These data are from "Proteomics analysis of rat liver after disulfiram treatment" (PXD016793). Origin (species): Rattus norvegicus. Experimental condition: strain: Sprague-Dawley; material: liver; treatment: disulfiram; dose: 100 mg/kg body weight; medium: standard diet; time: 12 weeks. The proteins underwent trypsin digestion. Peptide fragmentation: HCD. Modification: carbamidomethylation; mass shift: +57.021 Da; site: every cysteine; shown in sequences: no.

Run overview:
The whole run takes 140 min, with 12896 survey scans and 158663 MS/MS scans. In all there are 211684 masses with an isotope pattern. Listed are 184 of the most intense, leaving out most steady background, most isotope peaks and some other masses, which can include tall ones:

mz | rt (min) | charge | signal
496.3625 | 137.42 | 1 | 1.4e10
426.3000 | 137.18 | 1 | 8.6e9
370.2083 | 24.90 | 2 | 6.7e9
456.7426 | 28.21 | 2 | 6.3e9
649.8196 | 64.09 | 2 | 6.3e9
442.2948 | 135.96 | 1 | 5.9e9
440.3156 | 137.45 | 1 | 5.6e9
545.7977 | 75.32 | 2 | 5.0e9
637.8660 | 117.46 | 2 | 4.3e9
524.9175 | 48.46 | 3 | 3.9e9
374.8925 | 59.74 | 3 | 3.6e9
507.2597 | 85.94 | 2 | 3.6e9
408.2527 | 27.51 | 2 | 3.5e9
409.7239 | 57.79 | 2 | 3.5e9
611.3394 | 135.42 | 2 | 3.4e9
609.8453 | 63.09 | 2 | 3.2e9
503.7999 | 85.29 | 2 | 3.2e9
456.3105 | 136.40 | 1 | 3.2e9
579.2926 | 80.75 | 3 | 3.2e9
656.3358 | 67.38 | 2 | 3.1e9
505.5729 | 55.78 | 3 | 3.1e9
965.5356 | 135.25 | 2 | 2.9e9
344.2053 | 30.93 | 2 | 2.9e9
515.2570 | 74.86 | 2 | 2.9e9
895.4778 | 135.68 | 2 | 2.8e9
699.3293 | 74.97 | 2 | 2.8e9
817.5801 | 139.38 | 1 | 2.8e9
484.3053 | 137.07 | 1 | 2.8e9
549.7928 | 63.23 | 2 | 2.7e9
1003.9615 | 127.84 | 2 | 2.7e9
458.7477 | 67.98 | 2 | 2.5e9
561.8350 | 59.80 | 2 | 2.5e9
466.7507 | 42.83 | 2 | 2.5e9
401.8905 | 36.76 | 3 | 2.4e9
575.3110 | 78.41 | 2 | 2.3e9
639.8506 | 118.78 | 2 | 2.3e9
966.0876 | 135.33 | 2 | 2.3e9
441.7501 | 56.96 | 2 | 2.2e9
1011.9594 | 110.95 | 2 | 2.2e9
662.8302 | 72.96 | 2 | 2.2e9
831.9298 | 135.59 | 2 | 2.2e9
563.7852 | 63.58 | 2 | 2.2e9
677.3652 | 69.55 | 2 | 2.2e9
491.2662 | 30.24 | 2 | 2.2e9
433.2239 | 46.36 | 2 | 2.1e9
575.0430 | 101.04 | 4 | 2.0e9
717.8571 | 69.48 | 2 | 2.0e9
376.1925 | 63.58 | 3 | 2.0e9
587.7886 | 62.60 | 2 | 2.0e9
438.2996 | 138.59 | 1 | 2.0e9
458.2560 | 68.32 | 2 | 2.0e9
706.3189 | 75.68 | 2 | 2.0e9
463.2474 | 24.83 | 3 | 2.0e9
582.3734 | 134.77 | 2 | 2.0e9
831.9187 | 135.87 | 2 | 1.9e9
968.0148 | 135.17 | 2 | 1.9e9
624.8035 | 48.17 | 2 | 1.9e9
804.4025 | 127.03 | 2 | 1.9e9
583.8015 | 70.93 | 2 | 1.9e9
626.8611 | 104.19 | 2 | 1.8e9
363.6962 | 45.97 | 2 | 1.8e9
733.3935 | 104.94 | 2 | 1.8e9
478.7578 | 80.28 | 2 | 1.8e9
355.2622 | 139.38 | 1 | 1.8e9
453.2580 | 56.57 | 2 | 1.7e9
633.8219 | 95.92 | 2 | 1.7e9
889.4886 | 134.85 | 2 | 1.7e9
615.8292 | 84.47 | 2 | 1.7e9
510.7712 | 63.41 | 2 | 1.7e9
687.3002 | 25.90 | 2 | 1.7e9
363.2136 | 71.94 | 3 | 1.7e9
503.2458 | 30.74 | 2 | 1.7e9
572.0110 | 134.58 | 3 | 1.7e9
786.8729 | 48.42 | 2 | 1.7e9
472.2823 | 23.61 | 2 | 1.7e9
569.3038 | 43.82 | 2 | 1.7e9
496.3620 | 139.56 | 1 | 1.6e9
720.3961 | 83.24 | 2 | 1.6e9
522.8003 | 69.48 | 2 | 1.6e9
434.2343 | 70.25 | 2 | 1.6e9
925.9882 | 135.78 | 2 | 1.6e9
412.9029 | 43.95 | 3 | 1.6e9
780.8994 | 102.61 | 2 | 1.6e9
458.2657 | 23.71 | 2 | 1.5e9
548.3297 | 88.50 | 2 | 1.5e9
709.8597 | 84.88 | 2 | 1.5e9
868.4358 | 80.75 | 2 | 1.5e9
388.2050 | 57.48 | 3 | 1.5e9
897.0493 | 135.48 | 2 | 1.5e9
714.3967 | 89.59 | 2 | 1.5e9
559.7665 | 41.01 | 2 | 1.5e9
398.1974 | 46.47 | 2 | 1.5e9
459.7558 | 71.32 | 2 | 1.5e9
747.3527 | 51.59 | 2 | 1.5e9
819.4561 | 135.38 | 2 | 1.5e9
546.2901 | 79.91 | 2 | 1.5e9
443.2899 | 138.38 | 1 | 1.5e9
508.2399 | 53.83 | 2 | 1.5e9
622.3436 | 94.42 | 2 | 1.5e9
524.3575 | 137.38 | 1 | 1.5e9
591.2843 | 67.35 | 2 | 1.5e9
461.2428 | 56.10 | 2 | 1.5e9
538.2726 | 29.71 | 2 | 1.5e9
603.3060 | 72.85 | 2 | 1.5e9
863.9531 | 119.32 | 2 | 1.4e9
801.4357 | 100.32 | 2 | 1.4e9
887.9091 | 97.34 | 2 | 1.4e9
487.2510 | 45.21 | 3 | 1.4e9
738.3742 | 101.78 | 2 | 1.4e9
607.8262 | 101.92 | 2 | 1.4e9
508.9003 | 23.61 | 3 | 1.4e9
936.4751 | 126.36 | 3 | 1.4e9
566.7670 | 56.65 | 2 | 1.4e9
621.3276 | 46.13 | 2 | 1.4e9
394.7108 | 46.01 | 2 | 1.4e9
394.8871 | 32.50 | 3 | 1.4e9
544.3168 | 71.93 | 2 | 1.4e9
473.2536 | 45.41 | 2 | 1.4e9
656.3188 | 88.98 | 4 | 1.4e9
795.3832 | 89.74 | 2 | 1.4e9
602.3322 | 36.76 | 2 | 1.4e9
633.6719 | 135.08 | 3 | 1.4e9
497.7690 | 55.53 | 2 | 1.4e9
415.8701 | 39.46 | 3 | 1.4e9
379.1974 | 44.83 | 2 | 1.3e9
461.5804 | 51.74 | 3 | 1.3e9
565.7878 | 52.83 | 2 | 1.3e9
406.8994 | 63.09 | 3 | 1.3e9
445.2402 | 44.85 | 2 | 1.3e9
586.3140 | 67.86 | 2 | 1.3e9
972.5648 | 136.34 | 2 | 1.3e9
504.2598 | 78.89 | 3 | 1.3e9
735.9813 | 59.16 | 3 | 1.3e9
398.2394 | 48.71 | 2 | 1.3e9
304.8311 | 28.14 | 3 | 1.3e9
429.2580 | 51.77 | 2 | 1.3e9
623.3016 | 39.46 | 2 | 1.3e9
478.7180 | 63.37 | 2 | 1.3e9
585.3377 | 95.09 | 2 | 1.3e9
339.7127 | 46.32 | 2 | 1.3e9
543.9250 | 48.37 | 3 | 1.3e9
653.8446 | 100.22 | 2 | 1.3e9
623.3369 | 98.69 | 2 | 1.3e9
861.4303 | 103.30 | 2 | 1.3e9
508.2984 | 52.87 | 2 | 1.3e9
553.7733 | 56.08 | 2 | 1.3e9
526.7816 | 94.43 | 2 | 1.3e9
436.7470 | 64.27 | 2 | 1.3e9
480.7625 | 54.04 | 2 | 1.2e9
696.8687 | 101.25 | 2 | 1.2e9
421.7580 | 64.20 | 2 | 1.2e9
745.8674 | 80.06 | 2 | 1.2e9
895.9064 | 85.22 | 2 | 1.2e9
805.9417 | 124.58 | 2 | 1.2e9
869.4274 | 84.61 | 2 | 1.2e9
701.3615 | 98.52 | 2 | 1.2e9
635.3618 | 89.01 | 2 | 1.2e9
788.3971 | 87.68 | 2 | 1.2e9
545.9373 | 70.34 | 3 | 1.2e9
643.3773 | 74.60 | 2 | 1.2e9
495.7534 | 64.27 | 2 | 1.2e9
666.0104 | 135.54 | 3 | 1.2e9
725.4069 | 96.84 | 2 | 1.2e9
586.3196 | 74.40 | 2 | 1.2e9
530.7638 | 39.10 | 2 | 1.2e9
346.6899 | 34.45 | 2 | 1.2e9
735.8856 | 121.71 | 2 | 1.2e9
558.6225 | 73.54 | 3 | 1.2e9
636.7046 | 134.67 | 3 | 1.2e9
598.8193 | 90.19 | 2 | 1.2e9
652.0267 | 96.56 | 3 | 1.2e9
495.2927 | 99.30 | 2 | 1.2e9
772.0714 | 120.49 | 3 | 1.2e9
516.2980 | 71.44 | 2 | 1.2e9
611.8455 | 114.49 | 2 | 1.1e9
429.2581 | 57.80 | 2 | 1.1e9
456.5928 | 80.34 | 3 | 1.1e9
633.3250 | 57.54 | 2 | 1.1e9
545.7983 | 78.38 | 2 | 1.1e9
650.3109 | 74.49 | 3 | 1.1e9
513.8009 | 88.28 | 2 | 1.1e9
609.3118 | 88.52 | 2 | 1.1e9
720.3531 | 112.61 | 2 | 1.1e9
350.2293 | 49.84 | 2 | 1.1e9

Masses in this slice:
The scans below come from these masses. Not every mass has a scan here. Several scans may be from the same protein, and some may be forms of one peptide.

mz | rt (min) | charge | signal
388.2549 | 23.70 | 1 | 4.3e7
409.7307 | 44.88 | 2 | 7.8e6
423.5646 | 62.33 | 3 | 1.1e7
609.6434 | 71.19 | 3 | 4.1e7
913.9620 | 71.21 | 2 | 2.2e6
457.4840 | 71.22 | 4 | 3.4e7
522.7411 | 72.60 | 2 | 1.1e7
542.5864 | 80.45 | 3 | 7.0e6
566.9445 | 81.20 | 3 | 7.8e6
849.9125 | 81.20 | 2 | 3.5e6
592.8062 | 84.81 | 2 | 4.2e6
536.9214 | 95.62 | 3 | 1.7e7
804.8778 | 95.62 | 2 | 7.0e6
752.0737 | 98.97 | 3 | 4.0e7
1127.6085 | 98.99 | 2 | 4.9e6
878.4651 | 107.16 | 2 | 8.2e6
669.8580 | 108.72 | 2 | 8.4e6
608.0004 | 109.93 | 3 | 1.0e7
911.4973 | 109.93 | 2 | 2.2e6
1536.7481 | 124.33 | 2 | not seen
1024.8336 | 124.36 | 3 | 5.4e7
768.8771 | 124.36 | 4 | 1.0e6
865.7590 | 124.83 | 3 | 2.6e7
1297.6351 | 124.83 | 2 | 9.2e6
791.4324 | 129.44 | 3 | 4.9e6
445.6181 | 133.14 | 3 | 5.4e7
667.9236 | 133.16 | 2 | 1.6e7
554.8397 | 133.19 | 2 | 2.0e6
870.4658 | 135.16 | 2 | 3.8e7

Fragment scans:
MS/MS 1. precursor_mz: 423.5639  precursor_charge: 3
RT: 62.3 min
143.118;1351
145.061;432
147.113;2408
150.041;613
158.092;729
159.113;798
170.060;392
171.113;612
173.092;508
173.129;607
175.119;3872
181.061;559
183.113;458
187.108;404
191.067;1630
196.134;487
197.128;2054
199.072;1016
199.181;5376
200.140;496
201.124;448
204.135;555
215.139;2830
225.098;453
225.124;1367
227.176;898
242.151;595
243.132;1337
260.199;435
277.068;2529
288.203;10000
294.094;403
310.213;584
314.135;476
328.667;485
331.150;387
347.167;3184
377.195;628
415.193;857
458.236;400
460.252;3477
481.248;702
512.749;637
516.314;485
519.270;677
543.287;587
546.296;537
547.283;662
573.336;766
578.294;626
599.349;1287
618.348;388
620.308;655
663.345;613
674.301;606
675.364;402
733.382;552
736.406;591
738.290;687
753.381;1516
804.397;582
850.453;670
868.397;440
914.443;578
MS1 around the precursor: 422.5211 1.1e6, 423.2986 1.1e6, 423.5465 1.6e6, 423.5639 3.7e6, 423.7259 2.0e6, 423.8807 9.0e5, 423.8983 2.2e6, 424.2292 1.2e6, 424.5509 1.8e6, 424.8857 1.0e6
Peptide: ILQNHM[Oxidation]LDLR
Confidence: confident, 99%
Source protein: Glucokinase regulatory protein (Gckr, Q07071)
Peaks accounted for:
y(1) 175.12
y(2) 288.20
y(4) 516.31
y(5) 663.35
y(7) 914.44
y(9)++ 578.29
b(2) 227.18
b(6) 753.38
b(6)++ 377.20
y(1)-NH3 158.09
y(5)-CH4SO 599.35
y(6)-CH4SO 736.41
y(7)-CH4SO 850.45
y(8)-H2O++ 512.75
a(2) 199.18

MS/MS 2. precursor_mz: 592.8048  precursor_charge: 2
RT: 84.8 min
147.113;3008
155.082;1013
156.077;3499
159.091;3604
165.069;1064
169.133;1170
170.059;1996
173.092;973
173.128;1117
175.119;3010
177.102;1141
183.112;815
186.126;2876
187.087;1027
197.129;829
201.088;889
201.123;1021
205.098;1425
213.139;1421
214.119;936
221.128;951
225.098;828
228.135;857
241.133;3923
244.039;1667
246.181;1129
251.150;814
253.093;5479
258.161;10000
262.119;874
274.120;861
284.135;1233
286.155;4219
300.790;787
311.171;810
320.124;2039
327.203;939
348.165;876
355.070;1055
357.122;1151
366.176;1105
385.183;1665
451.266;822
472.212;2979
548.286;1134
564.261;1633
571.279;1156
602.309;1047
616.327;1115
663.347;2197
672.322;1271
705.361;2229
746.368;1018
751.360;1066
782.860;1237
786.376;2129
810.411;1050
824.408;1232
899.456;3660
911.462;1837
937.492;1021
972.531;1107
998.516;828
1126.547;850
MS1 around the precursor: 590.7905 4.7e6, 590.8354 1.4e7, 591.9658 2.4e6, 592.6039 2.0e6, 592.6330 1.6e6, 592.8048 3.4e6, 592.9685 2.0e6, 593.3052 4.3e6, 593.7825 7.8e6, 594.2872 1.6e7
Peptide: WVLNTVSTGAH
Confidence: confident, 99%
Source protein: Glucokinase regulatory protein (Gckr, Q07071)
Peaks accounted for:
y(1) 156.08
y(3) 284.14
y(4) 385.18
y(5) 472.21
y(6) 571.28
y(7) 672.32
y(8) 786.38
y(9) 899.46
y(10) 998.52
b(2) 286.16
a(2) 258.16
internal VLN 327.20
W immonium 159.09

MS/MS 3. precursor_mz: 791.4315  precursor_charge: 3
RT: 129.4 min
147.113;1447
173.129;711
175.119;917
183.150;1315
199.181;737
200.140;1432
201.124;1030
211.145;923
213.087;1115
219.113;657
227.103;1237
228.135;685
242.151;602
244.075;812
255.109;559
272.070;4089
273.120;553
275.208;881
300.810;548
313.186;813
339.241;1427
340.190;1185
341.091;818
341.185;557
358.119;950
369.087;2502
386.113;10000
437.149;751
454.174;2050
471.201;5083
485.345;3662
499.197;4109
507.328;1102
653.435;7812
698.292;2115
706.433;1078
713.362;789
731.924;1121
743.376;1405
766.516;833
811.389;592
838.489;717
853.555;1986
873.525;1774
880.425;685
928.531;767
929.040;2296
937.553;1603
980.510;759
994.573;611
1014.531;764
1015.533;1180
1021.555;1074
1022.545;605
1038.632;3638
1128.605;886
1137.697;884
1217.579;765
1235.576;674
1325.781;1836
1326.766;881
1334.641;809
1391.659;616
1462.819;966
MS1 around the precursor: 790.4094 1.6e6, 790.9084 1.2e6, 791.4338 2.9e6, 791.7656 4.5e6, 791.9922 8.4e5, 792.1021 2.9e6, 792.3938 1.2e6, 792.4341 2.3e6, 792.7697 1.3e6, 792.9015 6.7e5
Peptide: CQ[Ammonia-loss]NIQALVHSTVGQSLPAPLKK
Confidence: possible, 60%
Lower-ranked matches: CQN[Ammonia-loss]IQALVHSTVGQSLPAPLKK [unlikely, 10%]
Source protein: Glucokinase regulatory protein (Gckr, Q07071), if the peptide is right
Fragments explained for the leading candidate:
y(1) 147.11
y(2) 275.21
y(4) 485.35
y(6) 653.44
y(7) 766.52
y(8) 853.56
y(10) 1038.63
y(11) 1137.70
y(13) 1325.78
y(14)++ 731.92
y(17)++ 873.53
y(18)++ 937.55
b(2) 272.07
b(3) 386.11
b(4) 499.20
b(6) 698.29
b(11) 1235.58
b(12) 1334.64
b(13) 1391.66
y(18)-NH3++ 929.04
b(3)-NH3 369.09
b(11)-H2O 1217.58
a(2) 244.08
a(3) 358.12
a(4) 471.20
internal TV-CO 173.13
internal LP-CO 183.15
internal NI-CO 200.14
internal TV 201.12
internal LP 211.15
internal NI 228.14
internal IQ 242.15
internal GQS-H2O 255.11
internal GQS 273.12
internal IQA 313.19
internal PLK 339.24
internal PAPLK 507.33

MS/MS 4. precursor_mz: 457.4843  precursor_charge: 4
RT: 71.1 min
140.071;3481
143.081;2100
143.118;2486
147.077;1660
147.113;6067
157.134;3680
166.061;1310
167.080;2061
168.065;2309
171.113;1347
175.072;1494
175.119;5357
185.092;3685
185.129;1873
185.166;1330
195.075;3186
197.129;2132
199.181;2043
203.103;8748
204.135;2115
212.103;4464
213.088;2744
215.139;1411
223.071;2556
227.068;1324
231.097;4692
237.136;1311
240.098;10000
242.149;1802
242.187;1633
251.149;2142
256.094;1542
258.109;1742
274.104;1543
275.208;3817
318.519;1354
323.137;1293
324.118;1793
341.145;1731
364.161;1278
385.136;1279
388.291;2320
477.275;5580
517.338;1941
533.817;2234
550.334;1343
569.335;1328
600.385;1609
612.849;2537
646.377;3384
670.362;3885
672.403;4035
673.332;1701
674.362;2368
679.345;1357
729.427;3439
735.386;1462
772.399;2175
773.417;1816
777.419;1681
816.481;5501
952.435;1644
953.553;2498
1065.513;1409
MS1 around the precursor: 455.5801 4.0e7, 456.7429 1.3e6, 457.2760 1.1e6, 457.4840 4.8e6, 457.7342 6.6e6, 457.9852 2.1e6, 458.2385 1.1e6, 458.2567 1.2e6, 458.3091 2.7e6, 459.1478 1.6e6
Peptide: EQTEDSALHGIEELKK
Confidence: confident, 99%
Source protein: Glucokinase regulatory protein (Gckr, Q07071)
Peaks accounted for:
y(1) 147.11
y(2) 275.21
y(3) 388.29
y(4) 517.34
y(5) 646.38
y(7) 816.48
y(8) 953.55
y(8)++ 477.28
y(8)+++ 318.52
y(9)++ 533.82
y(10)++ 569.34
y(11)++ 612.85
y(12)++ 670.36
b(2) 258.11
b(2)-H2O 240.10
b(3)-H2O 341.15
internal DSA-H2O 256.09
internal DSA 274.10

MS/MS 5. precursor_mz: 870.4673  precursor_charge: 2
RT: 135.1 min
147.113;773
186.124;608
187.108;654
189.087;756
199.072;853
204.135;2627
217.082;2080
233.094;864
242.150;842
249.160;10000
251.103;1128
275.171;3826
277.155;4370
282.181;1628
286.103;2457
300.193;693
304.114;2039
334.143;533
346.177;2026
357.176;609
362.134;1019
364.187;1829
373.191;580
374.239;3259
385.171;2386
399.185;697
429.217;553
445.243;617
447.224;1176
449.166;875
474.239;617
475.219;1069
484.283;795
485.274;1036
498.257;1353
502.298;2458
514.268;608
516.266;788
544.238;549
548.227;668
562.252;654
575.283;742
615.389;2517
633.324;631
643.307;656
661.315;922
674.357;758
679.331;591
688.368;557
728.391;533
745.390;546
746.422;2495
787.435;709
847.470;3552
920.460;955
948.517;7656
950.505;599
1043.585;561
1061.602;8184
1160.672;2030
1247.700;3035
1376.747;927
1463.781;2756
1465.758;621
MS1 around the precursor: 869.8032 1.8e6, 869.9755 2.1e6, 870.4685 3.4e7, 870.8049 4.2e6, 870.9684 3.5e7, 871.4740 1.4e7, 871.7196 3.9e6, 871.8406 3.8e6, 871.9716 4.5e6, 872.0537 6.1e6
Peptide: LYSESVLTTMLQVAGK
Confidence: confident, 99%
Source protein: Glucokinase regulatory protein (Gckr, Q07071)
Peaks accounted for:
y(1) 147.11
y(2) 204.14
y(3) 275.17
y(4) 374.24
y(5) 502.30
y(7) 746.42
y(8) 847.47
y(9) 948.52
y(10) 1061.60
y(11) 1160.67
y(12) 1247.70
y(13) 1376.75
y(14) 1463.78
b(2) 277.16
b(3) 364.19
b(6) 679.33
b(13) 1465.76
y(2)-H2O 186.12
y(2)-NH3 187.11
y(5)-NH3 485.27
y(10)-H2O 1043.59
b(3)-H2O 346.18
b(4)-H2O 475.22
b(5)-H2O 562.25
b(6)-H2O 661.32
a(2) 249.16
internal SE-CO 189.09
internal SE-H2O 199.07
internal SE 217.08
internal TM 233.09
internal LQ 242.15
internal YS 251.10
internal SVL-H2O 282.18
internal SES-H2O 286.10
internal SVL 300.19
internal SES 304.11
internal TTM 334.14
internal MLQ 373.19
internal LTTM 447.22
internal TMLQ 474.24

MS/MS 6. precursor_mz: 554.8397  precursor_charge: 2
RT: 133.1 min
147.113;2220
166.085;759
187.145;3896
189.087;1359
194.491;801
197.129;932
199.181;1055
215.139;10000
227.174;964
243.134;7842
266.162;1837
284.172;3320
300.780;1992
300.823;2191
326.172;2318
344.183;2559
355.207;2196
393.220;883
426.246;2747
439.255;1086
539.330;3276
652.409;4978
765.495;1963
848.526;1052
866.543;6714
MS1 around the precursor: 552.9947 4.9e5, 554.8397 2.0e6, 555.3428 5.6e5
Peptide: LETLLLAAHK
Confidence: confident, 99%
Source protein: Glucokinase regulatory protein (Gckr, Q07071)
Peaks accounted for:
y(1) 147.11
y(2) 284.17
y(3) 355.21
y(4) 426.25
y(5) 539.33
y(6) 652.41
y(7) 765.50
y(8) 866.54
b(2) 243.13
b(3) 344.18
y(2)-H2O 266.16
y(8)-H2O 848.53
b(3)-H2O 326.17
b(4)-H2O 439.26
a(2) 215.14
internal LL-CO 199.18
internal LL 227.17

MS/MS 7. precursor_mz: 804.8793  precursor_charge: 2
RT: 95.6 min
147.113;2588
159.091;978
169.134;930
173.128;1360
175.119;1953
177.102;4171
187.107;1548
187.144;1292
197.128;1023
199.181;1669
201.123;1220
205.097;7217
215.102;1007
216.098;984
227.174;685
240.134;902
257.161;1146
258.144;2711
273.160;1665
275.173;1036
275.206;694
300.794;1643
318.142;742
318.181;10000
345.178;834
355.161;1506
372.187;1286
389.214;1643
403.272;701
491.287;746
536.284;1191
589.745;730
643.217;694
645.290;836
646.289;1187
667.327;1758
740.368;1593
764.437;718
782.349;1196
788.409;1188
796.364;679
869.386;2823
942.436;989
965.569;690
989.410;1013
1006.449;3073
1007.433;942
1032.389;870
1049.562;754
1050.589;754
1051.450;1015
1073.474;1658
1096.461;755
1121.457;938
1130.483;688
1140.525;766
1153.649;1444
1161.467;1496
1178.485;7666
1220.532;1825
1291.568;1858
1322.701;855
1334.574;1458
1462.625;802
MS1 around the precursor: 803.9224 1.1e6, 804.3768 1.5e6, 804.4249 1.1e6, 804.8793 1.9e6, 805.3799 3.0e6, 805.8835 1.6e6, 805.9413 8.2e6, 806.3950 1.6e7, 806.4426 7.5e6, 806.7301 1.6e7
Peptide: GFLIGDHSDMFNQK
Confidence: confident, 99%
Source protein: Glucokinase regulatory protein (Gckr, Q07071)
Peaks accounted for:
y(1) 147.11
y(2) 275.17
y(3) 389.21
y(4) 536.28
y(5) 667.33
y(6) 782.35
y(7) 869.39
y(8) 1006.45
y(9) 1121.46
y(10) 1178.49
y(10)++ 589.75
y(11) 1291.57
y(11)++ 646.29
b(2) 205.10
b(3) 318.18
b(7) 740.37
b(9) 942.44
b(10) 1073.47
b(11) 1220.53
b(12) 1334.57
b(13) 1462.63
y(2)-H2O 257.16
y(2)-NH3 258.14
y(3)-NH3 372.19
y(8)-NH3 989.41
y(10)-NH3 1161.47
a(2) 177.10
prec-NH3++ 796.36
internal LI-CO 199.18
internal LI 227.17

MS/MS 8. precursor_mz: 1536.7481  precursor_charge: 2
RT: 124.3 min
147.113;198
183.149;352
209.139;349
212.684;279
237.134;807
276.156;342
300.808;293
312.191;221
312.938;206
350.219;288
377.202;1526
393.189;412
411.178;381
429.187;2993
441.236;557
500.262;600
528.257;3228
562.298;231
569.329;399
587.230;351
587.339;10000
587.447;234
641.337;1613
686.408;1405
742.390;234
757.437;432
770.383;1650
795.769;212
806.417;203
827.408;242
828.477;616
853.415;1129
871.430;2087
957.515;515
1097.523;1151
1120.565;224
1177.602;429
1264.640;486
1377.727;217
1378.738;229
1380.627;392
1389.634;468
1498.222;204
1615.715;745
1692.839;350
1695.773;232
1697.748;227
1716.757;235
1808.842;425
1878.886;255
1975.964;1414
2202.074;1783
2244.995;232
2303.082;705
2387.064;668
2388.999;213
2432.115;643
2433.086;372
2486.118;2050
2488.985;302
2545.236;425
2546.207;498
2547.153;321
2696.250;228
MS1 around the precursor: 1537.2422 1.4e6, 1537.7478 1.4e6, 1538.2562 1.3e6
Peptide: YQHVIETPEPGEWELSGYEAAVPITEK
Confidence: confident, 99%
Source protein: Glucokinase regulatory protein (Gckr, Q07071)
Peaks accounted for:
y(1) 147.11
y(2) 276.16
y(3) 377.20
y(5) 587.34
y(6) 686.41
y(7) 757.44
y(8) 828.48
y(9) 957.52
y(11) 1177.60
y(12) 1264.64
y(13) 1377.73
y(15) 1692.84
y(17) 1878.89
y(18) 1975.96
y(20) 2202.07
y(21) 2303.08
y(22) 2432.12
y(23) 2545.24
b(3) 429.19
b(4) 528.26
b(5) 641.34
b(6) 770.38
b(7) 871.43
b(9) 1097.52
b(12) 1380.63
b(14) 1695.77
b(15) 1808.84
b(19) 2245.00
b(21) 2387.06
b(22) 2486.12
b(24) 2696.25
y(5)-H2O 569.33
b(3)-H2O 411.18
b(7)-H2O 853.42
a(4) 500.26
a(6) 742.39
internal HV-CO 209.14
internal HV 237.13
internal PIT 312.19
internal HVI 350.22
internal IETP 441.24
y(13) isotope 1378.74

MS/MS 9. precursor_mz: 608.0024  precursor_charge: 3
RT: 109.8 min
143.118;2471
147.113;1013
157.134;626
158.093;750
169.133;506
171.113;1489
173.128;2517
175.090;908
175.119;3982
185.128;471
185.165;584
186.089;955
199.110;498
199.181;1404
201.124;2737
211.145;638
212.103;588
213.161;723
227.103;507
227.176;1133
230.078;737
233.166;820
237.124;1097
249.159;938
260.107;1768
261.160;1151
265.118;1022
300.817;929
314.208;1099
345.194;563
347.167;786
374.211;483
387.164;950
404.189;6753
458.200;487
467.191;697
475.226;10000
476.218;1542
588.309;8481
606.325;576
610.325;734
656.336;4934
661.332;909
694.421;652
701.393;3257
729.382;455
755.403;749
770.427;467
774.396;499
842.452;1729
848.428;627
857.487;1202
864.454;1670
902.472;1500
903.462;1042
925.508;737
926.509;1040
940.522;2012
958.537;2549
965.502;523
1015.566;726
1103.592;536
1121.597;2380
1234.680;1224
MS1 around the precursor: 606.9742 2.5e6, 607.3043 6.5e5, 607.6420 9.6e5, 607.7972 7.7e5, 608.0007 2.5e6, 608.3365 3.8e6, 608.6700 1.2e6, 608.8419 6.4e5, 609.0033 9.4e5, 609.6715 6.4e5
Peptide: GLGQKPLYTYLIAGGDR
Confidence: confident, 99%
Source protein: Glucokinase regulatory protein (Gckr, Q07071)
Peaks accounted for:
y(1) 175.12
y(3) 347.17
y(4) 404.19
y(5) 475.23
y(6) 588.31
y(7) 701.39
y(8) 864.45
y(9) 965.50
b(2) 171.11
b(7) 694.42
b(8) 857.49
b(9) 958.54
b(10) 1121.60
b(11) 1234.68
y(1)-NH3 158.09
y(4)-NH3 387.16
y(5)-NH3 458.20
b(9)-H2O 940.52
b(10)-H2O 1103.59
a(2) 143.12
internal IA-CO 157.13
internal IA 185.13
internal GQ 186.09
internal LI-CO 199.18
internal PL 211.15
internal LI 227.18
internal GGD 230.08
internal YT-CO 237.12
internal YT 265.12

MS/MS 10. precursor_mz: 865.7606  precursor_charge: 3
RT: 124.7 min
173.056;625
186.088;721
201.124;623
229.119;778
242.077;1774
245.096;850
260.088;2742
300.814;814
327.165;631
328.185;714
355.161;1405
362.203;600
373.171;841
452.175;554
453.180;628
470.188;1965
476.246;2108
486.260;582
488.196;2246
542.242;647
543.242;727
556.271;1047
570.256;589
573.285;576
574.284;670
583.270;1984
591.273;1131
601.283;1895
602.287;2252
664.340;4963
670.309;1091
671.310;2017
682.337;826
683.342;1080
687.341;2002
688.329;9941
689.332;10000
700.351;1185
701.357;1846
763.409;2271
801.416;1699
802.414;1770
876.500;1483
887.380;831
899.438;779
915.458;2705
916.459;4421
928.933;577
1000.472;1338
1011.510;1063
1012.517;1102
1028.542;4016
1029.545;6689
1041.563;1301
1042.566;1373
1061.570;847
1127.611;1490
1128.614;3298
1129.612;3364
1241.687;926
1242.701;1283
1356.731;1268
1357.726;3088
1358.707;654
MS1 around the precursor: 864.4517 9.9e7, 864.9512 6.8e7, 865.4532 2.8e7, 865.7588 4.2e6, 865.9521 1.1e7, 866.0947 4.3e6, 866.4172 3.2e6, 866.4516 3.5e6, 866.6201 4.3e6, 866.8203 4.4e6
Peptide: LLGQCDAEIFQEEGQIVPTYQR selected as M+1
Confidence: probable, 90%
Source protein: Glucokinase regulatory protein (Gckr, Q07071)
Peaks accounted for:
y(5) 664.34
y(6) 763.41
y(7) 876.50
y(9) 1061.57
b(8) 887.38
b(9) 1000.47

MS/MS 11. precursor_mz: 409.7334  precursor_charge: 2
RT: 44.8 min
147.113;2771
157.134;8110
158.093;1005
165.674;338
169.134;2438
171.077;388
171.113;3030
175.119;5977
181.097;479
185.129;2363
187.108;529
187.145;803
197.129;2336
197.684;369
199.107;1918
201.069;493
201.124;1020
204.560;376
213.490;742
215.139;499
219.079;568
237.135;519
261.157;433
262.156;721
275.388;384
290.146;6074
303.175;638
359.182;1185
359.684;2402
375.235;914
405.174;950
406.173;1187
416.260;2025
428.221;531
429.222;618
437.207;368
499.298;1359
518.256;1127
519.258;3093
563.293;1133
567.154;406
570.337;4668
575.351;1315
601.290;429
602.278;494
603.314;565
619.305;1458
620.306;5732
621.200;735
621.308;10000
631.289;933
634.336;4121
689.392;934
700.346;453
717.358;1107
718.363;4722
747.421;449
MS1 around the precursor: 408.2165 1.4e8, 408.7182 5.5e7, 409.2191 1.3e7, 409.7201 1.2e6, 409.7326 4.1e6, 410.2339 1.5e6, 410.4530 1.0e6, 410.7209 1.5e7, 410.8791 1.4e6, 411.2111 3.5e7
Peptide: ALAM[Oxidation]LQR
Confidence: confident, 99%
Source protein: Glucokinase regulatory protein (Gckr, Q07071)
Peaks accounted for:
y(1) 175.12
y(2) 303.18
y(3) 416.26
y(4) 563.29
y(5) 634.34
y(6) 747.42
b(2) 185.13
y(1)-NH3 158.09
y(4)-CH4SO 499.30
y(5)-CH4SO 570.34
a(2) 157.13

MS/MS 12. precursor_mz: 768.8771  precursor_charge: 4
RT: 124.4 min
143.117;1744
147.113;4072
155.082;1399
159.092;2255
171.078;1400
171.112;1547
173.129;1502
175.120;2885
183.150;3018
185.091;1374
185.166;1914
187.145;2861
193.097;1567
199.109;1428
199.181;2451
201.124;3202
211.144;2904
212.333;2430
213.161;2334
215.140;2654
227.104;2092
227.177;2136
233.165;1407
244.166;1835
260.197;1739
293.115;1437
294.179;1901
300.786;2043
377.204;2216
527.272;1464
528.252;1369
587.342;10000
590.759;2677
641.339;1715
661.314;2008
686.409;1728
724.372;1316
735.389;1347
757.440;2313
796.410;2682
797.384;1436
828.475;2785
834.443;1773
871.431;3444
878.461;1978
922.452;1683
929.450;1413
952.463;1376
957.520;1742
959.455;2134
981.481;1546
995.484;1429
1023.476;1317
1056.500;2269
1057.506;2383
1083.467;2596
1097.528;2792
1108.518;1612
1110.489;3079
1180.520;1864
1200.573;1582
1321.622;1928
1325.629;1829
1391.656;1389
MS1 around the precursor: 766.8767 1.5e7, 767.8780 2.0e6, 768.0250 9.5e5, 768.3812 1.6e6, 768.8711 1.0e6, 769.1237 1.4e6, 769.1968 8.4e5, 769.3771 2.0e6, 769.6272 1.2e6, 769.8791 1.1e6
Same neutral mass as scan 8, at another charge and at about the same time. The peaks in common include scan 8's b(9), y(1), y(3), y(5), y(6), y(7), y(8) and y(9).
Peptide: YQHVIETPEPGEWELSGYEAAVPITEK
Confidence: probable, 90%
Source protein: Glucokinase regulatory protein (Gckr, Q07071)
Peaks accounted for:
y(1) 147.11
y(3) 377.20
y(5) 587.34
y(5)++ 294.18
y(6) 686.41
y(7) 757.44
y(8) 828.48
y(9) 957.52
b(4) 528.25
b(5) 641.34
b(7) 871.43
b(9) 1097.53
W immonium 159.09

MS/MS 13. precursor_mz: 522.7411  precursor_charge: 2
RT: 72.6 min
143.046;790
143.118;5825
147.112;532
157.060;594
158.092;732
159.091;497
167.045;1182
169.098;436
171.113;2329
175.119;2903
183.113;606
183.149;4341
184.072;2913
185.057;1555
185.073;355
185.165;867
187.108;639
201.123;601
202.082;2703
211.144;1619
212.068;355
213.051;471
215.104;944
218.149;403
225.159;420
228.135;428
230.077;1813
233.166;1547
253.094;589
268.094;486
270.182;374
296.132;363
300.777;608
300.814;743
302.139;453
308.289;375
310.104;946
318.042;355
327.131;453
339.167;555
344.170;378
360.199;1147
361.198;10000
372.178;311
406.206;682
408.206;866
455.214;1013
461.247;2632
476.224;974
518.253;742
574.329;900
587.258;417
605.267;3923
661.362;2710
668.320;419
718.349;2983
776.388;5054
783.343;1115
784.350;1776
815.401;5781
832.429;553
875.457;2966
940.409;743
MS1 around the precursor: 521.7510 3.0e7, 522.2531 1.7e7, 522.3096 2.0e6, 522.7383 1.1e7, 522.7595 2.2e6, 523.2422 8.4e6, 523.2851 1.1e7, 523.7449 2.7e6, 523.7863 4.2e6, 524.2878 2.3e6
Peptide: NDPIEDWR
Confidence: confident, 99%
Source protein: Glucokinase regulatory protein (Gckr, Q07071)
Peaks accounted for:
y(1) 175.12
y(2) 361.20
y(3) 476.22
y(4) 605.27
y(5) 718.35
y(6) 815.40
y(6)++ 408.21
b(2) 230.08
b(3) 327.13
y(1)-NH3 158.09
y(2)-NH3 344.17
y(4)-H2O 587.26
b(2)-H2O 212.07
b(2)-NH3 213.05
b(3)-NH3 310.10
a(2) 202.08
internal DPIE 455.21
W immonium 159.09
Looks chimeric with: GIVDSITGQR [z=2] - b(2) 171.11, b(3) 270.18, y(3) 360.20, y(4) 461.25, y(5) 574.33, y(6) 661.36, y(7) 776.39, y(8) 875.46

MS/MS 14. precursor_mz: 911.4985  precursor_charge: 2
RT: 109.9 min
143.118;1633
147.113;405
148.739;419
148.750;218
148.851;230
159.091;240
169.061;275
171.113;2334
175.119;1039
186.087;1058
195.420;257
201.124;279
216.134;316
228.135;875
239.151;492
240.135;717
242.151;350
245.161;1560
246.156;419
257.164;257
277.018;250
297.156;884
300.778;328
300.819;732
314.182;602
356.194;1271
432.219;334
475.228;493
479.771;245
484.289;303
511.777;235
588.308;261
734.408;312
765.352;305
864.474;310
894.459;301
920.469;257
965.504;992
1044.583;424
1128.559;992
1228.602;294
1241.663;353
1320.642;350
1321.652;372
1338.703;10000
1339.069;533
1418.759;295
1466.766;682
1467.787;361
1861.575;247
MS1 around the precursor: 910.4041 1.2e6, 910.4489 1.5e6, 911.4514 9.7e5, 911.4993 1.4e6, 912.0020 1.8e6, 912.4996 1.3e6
Same neutral mass as scan 9, at another charge and at about the same time. Shared peaks include that scan's b(2), y(1), y(5), y(6) and y(9).
Peptide: GLGQKPLYTYLIAGGDR
Confidence: confident, 99%
Source protein: Glucokinase regulatory protein (Gckr, Q07071)
Peaks accounted for:
y(1) 175.12
y(5) 475.23
y(6) 588.31
y(8) 864.47
y(9) 965.50
y(10) 1128.56
y(11) 1241.66
y(12) 1338.70
b(2) 171.11
b(3) 228.14
b(4) 356.19
b(5) 484.29
b(9)++ 479.77
a(2) 143.12
internal GQ 186.09
internal IAG 242.15
internal QK 257.16
internal GQK 314.18

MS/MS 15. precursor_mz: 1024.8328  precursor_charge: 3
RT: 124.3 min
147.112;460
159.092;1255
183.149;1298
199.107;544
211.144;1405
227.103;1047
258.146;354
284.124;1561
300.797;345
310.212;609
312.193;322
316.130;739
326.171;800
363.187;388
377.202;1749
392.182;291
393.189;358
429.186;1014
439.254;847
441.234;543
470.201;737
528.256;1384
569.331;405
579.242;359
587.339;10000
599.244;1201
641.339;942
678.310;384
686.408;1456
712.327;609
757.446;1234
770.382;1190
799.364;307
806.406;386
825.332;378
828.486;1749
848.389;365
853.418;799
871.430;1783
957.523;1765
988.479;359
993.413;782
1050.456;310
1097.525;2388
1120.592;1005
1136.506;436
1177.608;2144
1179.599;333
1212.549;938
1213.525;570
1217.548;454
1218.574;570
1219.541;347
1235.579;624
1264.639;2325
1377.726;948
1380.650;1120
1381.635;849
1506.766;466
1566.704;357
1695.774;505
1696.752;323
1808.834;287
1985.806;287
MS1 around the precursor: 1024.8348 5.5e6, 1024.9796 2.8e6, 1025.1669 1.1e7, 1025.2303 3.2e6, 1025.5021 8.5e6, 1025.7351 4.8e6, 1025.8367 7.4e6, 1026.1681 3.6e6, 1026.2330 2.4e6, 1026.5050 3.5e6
Same neutral mass as scan 12, in a different charge state and at about the same time. Shared peaks include scan 12's b(9), y(1), y(3), y(5), y(6), y(7), y(8) and y(9).
Peptide: YQHVIETPEPGEWELSGYEAAVPITEK
Confidence: confident, 99%
Source protein: Glucokinase regulatory protein (Gckr, Q07071)
Peaks accounted for:
y(1) 147.11
y(3) 377.20
y(5) 587.34
y(6) 686.41
y(7) 757.45
y(8) 828.49
y(9) 957.52
y(10) 1120.59
y(11) 1177.61
y(12) 1264.64
y(13) 1377.73
y(14) 1506.77
y(18)++ 988.48
b(3) 429.19
b(4) 528.26
b(5) 641.34
b(6) 770.38
b(7) 871.43
b(9) 1097.53
b(12) 1380.65
b(14) 1695.77
b(14)++ 848.39
b(15) 1808.83
y(2)-H2O 258.15
y(5)-H2O 569.33
b(7)-H2O 853.42
internal PI-CO 183.15
internal TP 199.11
internal PI 211.14
internal PE 227.10
internal EPG 284.12
internal VPI 310.21
internal PIT 312.19
internal EW 316.13
internal IETP 441.23
internal PGEW 470.20
internal PGEWE 599.24
internal PGEWEL 712.33
W immonium 159.09

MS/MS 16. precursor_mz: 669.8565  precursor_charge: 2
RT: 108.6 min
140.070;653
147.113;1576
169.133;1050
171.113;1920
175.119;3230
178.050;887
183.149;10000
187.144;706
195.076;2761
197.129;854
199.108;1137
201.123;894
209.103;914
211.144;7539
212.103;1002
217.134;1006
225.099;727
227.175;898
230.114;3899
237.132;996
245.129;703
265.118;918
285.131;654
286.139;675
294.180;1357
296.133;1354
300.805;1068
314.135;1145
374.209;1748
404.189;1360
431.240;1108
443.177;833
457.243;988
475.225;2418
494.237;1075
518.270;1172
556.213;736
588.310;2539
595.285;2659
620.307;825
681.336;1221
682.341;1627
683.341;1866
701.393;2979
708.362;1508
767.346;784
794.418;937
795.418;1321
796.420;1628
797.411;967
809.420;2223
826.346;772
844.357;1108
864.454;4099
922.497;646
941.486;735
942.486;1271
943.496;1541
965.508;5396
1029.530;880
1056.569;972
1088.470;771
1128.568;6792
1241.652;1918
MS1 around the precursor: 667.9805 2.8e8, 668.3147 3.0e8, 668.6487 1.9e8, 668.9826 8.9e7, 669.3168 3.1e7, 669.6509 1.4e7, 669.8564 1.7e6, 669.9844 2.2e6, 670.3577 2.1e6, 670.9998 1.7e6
Relative to scan 14, the neutral mass is about 483.28 Da lighter. Shared peaks include scan 14's y(1), y(5), y(6), y(9), y(10) and y(11).
Peptide: PLYTYLIAGGDR
Confidence: confident, 99%
Source protein: Glucokinase regulatory protein (Gckr, Q07071)
Peaks accounted for:
y(1) 175.12
y(4) 404.19
y(5) 475.23
y(6) 588.31
y(7) 701.39
y(8) 864.45
y(9) 965.51
y(10) 1128.57
y(11) 1241.65
b(2) 211.14
b(3) 374.21
b(4)-H2O 457.24
b(5)-H2O 620.31
a(2) 183.15
internal LI 227.18
internal YT 265.12

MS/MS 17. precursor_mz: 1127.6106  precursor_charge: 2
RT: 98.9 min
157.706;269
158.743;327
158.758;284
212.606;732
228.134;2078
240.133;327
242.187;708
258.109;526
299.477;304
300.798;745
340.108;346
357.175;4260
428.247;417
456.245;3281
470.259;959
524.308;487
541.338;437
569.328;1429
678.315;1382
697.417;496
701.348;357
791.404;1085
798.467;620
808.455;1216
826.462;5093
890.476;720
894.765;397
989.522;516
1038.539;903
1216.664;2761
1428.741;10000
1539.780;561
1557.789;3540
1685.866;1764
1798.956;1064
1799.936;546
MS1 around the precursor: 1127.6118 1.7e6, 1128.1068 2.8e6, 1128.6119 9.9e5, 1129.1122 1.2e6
Peptide: VQEVLKEPDGGLVVLSGGGTSGR
Confidence: confident, 99%
Source protein: Glucokinase regulatory protein (Gckr, Q07071)
Peaks accounted for:
y(8) 678.32
y(9) 791.40
y(10) 890.48
y(11) 989.52
y(14) 1216.66
y(16) 1428.74
y(17) 1557.79
y(18) 1685.87
y(19) 1798.96
b(2) 228.13
b(3) 357.18
b(4) 456.25
b(5) 569.33
b(6) 697.42
b(7) 826.46
b(9) 1038.54
y(17)-H2O 1539.78
b(7)-H2O 808.46
a(4) 428.25
a(7) 798.47
internal LK 242.19
internal QE 258.11
internal QEVL 470.26

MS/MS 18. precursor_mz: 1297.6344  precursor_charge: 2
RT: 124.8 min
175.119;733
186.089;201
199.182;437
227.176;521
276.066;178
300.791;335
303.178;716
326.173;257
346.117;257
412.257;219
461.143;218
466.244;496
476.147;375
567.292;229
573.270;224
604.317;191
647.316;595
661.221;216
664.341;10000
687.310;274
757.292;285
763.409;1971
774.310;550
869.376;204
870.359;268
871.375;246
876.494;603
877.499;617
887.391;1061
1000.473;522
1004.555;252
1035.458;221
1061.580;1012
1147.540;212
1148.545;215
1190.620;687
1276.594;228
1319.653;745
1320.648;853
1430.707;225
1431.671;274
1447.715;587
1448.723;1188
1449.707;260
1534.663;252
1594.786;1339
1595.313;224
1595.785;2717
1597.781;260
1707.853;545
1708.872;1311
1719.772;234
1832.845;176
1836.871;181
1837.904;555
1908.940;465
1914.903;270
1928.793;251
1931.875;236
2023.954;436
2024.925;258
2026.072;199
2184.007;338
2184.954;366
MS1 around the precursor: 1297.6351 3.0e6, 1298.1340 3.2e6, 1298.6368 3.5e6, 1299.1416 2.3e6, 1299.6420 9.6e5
Peptide: LLGQCDAEIFQEEGQIVPTYQR
Confidence: confident, 99%
Source protein: Glucokinase regulatory protein (Gckr, Q07071)
Peaks accounted for:
y(1) 175.12
y(2) 303.18
y(3) 466.24
y(4) 567.29
y(5) 664.34
y(6) 763.41
y(7) 876.49
y(8) 1004.56
y(9) 1061.58
y(10) 1190.62
y(11) 1319.65
y(12) 1447.72
y(13) 1594.79
y(14) 1707.85
b(2) 227.18
b(4) 412.26
b(6) 687.31
b(8) 887.39
b(9) 1000.47
b(10) 1147.54
y(5)-NH3 647.32
y(12)-NH3 1430.71
b(8)-H2O 869.38
b(8)-NH3 870.36
a(2) 199.18
internal GQ 186.09
internal CD 276.07
internal GQC 346.12
internal GQCD 461.14
internal CDAE 476.15
y(7) isotope 877.50
b(10) isotope 1148.55
y(11) isotope 1320.65

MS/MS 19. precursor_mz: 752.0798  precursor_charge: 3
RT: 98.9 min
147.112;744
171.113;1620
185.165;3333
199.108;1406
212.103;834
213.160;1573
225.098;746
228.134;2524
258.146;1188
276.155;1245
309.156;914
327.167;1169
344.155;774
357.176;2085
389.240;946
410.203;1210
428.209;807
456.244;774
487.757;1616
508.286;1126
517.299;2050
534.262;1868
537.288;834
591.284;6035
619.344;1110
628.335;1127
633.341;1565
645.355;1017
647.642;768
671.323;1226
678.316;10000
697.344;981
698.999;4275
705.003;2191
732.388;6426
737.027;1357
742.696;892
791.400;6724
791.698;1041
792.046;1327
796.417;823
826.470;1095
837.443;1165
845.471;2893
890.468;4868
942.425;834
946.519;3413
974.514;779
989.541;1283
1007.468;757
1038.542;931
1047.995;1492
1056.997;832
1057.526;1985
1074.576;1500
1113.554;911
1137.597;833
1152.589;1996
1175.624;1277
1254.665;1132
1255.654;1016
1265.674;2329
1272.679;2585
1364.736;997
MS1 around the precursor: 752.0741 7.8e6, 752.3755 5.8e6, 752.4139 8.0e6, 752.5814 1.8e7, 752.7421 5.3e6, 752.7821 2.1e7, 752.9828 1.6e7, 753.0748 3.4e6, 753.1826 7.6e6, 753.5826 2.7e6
Same neutral mass as scan 17, at another charge and at about the same time. Recurring here: scan 17's b(3), b(4), b(7), b(9), y(8), y(9), y(10) and y(11).
Peptide: VQEVLKEPDGGLVVLSGGGTSGR
Confidence: probable, 90%
Source protein: Glucokinase regulatory protein (Gckr, Q07071)
Peaks accounted for:
y(6) 534.26
y(7) 591.28
y(8) 678.32
y(9) 791.40
y(10) 890.47
y(11) 989.54
b(2) 228.13
b(3) 357.18
b(4) 456.24
b(7) 826.47
b(9) 1038.54
b(11) 1152.59
b(12) 1265.67
b(12)++ 633.34
b(13) 1364.74
internal LSG 258.15

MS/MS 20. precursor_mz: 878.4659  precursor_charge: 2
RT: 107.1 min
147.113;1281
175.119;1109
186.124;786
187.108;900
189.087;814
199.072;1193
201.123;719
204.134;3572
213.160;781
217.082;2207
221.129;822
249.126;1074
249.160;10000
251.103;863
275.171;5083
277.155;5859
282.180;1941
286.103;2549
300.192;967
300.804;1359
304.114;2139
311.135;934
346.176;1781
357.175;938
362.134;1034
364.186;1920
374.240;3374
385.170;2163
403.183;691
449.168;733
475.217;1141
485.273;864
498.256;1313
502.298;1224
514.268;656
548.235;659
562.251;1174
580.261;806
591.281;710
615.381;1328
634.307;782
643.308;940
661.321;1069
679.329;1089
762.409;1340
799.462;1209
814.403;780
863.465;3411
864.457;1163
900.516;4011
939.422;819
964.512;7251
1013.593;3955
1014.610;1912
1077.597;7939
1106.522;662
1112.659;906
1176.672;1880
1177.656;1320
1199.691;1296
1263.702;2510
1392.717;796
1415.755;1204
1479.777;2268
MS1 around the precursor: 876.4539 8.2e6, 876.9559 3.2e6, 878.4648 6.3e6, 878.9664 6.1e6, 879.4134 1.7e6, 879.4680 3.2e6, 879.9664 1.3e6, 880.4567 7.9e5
Against scan 5, this peptide measures about 16.00 Da heavier. Shared peaks include that scan's b(2), b(3), b(6), y(1), y(2), y(3), y(4) and y(5). Shifted by that mass: that scan's y(8) to 863.47, y(9) to 964.51, y(10) to 1077.60, y(11) to 1176.67, y(12) to 1263.70.
Peptide: LYSESVLTTM[Oxidation]LQVAGK
Confidence: confident, 99%
Source protein: Glucokinase regulatory protein (Gckr, Q07071)
Peaks accounted for:
y(1) 147.11
y(2) 204.13
y(3) 275.17
y(4) 374.24
y(5) 502.30
y(6) 615.38
y(8) 863.47
y(9) 964.51
y(10) 1077.60
y(11) 1176.67
y(12) 1263.70
y(14) 1479.78
b(2) 277.16
b(3) 364.19
b(5) 580.26
b(6) 679.33
y(2)-H2O 186.12
y(2)-NH3 187.11
y(5)-NH3 485.27
y(8)-CH4SO 799.46
y(9)-CH4SO 900.52
y(10)-CH4SO 1013.59
y(12)-CH4SO 1199.69
b(3)-H2O 346.18
b(4)-H2O 475.22
b(5)-H2O 562.25
b(6)-H2O 661.32
a(2) 249.16
internal SE-CO 189.09
internal SE-H2O 199.07
internal VL 213.16
internal SE 217.08
internal YS 251.10
internal SVL-H2O 282.18
internal SES-H2O 286.10
internal SVL 300.19
internal SES 304.11
internal SESV 403.18

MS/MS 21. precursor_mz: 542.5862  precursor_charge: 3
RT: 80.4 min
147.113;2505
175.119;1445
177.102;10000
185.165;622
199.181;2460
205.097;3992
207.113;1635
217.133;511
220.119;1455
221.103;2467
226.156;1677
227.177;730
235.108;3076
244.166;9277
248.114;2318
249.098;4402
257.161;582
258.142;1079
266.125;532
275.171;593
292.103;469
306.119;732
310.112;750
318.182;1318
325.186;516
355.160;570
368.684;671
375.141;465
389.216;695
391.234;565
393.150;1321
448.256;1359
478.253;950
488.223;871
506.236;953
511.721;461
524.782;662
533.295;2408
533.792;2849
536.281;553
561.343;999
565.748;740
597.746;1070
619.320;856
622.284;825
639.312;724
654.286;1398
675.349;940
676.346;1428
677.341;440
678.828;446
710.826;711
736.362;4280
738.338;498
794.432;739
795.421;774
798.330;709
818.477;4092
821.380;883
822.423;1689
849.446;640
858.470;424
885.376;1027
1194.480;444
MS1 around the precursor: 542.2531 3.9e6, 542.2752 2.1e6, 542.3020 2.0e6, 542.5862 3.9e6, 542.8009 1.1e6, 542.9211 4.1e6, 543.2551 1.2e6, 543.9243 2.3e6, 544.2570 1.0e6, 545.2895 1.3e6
Peptide: GFLIGDHSDM[Oxidation]FNQK selected as M+1
Confidence: confident, 99%
Source protein: Glucokinase regulatory protein (Gckr, Q07071)
Peaks accounted for:
y(1) 147.11
y(2) 275.17
y(3) 389.22
y(4) 536.28
y(7) 885.38
y(8)++ 511.72
y(10) 1194.48
y(10)++ 597.75
y(11)++ 654.29
y(12)++ 710.83
b(2) 205.10
b(3) 318.18
y(2)-H2O 257.16
y(2)-NH3 258.14
y(5)-CH4SO 619.32
y(7)-CH4SO 821.38
y(10)-CH4SO++ 565.75
y(11)-CH4SO++ 622.28
y(12)-CH4SO++ 678.83
a(2) 177.10
internal GDH 310.11

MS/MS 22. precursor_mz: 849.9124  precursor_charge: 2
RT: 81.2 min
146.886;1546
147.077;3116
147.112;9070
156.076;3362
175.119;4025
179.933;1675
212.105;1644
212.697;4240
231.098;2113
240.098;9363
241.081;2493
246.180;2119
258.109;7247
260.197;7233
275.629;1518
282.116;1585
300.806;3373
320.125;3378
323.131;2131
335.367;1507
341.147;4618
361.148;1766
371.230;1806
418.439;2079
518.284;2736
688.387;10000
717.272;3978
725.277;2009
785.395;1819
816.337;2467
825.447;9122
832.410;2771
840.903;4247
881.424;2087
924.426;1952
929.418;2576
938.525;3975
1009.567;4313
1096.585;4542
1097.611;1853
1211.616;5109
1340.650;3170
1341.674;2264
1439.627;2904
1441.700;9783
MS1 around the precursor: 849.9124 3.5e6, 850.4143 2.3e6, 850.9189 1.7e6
Against scan 4, this peptide measures about 128.10 Da lighter. The peaks in common include scan 4's b(2) and y(1). Shifted by that mass: scan 4's y(3) to 260.20 (y(2) here), y(5) to 518.28 (y(4) here), y(7) to 688.39 (y(6) here), y(8) to 825.45 (y(7) here).
Peptide: EQTEDSALHGIEELK
Confidence: confident, 99%
Source protein: Glucokinase regulatory protein (Gckr, Q07071)
Peaks accounted for:
y(1) 147.11
y(2) 260.20
y(4) 518.28
y(6) 688.39
y(7) 825.45
y(8) 938.53
y(9) 1009.57
y(10) 1096.59
y(11) 1211.62
y(12) 1340.65
y(13) 1441.70
y(14)++ 785.40
b(2) 258.11
b(13) 1439.63
y(3)-H2O 371.23
b(2)-H2O 240.10
b(2)-NH3 241.08
b(3)-H2O 341.15
prec-H2O++ 840.90
internal TE 231.10

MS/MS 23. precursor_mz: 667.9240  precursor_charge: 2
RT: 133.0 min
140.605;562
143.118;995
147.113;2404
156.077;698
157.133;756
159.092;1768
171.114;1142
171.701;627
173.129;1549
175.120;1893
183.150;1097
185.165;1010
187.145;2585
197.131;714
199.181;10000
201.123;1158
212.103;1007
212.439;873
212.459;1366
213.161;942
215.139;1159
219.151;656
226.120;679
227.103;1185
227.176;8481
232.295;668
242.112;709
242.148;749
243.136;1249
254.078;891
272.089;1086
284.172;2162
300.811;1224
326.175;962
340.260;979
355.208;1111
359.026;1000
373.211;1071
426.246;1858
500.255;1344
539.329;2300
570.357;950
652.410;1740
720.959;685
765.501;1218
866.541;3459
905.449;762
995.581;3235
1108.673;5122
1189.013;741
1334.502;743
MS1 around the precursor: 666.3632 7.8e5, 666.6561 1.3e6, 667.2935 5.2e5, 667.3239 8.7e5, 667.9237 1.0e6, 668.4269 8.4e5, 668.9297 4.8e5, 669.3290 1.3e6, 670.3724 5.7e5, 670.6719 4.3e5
Against scan 6, this peptide measures about 226.17 Da heavier. The two peak together, so the shorter may have broken off the longer in the ion source. Shared peaks include that scan's y(1), y(2), y(3), y(4), y(5), y(6), y(7) and y(8). Moved by the same mass: scan 6's b(3) to 570.36 (b(5) here).
Peptide: ILLETLLLAAHK
Confidence: confident, 99%
Source protein: Glucokinase regulatory protein (Gckr, Q07071)
Peaks accounted for:
y(1) 147.11
y(2) 284.17
y(3) 355.21
y(4) 426.25
y(5) 539.33
y(6) 652.41
y(7) 765.50
y(8) 866.54
y(9) 995.58
y(10) 1108.67
b(2) 227.18
b(3) 340.26
b(5) 570.36
a(2) 199.18
internal TL-CO 187.15
internal TL-H2O 197.13
internal TL 215.14
internal LE 243.14

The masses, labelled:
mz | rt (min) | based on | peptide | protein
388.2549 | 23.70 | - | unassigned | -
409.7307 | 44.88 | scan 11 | ALAM[Oxidation]LQR | Gckr
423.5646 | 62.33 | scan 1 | ILQNHM[Oxidation]LDLR | Gckr
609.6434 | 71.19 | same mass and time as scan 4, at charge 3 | EQTEDSALHGIEELKK | Gckr
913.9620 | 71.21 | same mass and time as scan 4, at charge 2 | EQTEDSALHGIEELKK | Gckr
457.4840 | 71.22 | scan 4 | EQTEDSALHGIEELKK | Gckr
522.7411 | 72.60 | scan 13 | NDPIEDWR | Gckr
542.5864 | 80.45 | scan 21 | GFLIGDHSDM[Oxidation]FNQK selected as M+1 | Gckr
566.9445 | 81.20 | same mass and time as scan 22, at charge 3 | EQTEDSALHGIEELK | Gckr
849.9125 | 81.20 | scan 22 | EQTEDSALHGIEELK | Gckr
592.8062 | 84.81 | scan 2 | WVLNTVSTGAH | Gckr
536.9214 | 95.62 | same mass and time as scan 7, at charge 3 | GFLIGDHSDMFNQK | Gckr
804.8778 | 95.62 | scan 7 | GFLIGDHSDMFNQK | Gckr
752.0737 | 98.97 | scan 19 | VQEVLKEPDGGLVVLSGGGTSGR | Gckr
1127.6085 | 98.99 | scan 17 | VQEVLKEPDGGLVVLSGGGTSGR | Gckr
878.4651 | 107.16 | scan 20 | LYSESVLTTM[Oxidation]LQVAGK | Gckr
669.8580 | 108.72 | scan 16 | PLYTYLIAGGDR | Gckr
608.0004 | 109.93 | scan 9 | GLGQKPLYTYLIAGGDR | Gckr
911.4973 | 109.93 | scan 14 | GLGQKPLYTYLIAGGDR | Gckr
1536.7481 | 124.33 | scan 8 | YQHVIETPEPGEWELSGYEAAVPITEK | Gckr
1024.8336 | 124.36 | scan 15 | YQHVIETPEPGEWELSGYEAAVPITEK | Gckr
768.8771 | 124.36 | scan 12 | YQHVIETPEPGEWELSGYEAAVPITEK | Gckr
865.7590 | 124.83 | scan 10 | LLGQCDAEIFQEEGQIVPTYQR selected as M+1 | Gckr
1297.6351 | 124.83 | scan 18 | LLGQCDAEIFQEEGQIVPTYQR | Gckr
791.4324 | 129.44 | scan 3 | CQ[Ammonia-loss]NIQALVHSTVGQSLPAPLKK (uncertain) | Gckr, if the peptide is right
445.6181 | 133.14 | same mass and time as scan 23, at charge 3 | ILLETLLLAAHK | Gckr
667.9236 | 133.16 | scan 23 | ILLETLLLAAHK | Gckr
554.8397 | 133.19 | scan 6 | LETLLLAAHK | Gckr
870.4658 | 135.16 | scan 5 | LYSESVLTTMLQVAGK | Gckr

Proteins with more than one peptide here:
- Scans 1, 2, 4, 5, 6, 7, 8, 9, 10, 11, 12, 13, 14, 15, 16, 17, 18, 19, 20, 21, 22 and 23: 15 peptides of Glucokinase regulatory protein (Gckr, Q07071). These scans cover residues 7-33, 52-112, 127-143, 150-165, 216-223, 268-279, 362-375, 484-494, 500-509 and 519-525 of its 627 residues. Scan 3 may belong here too.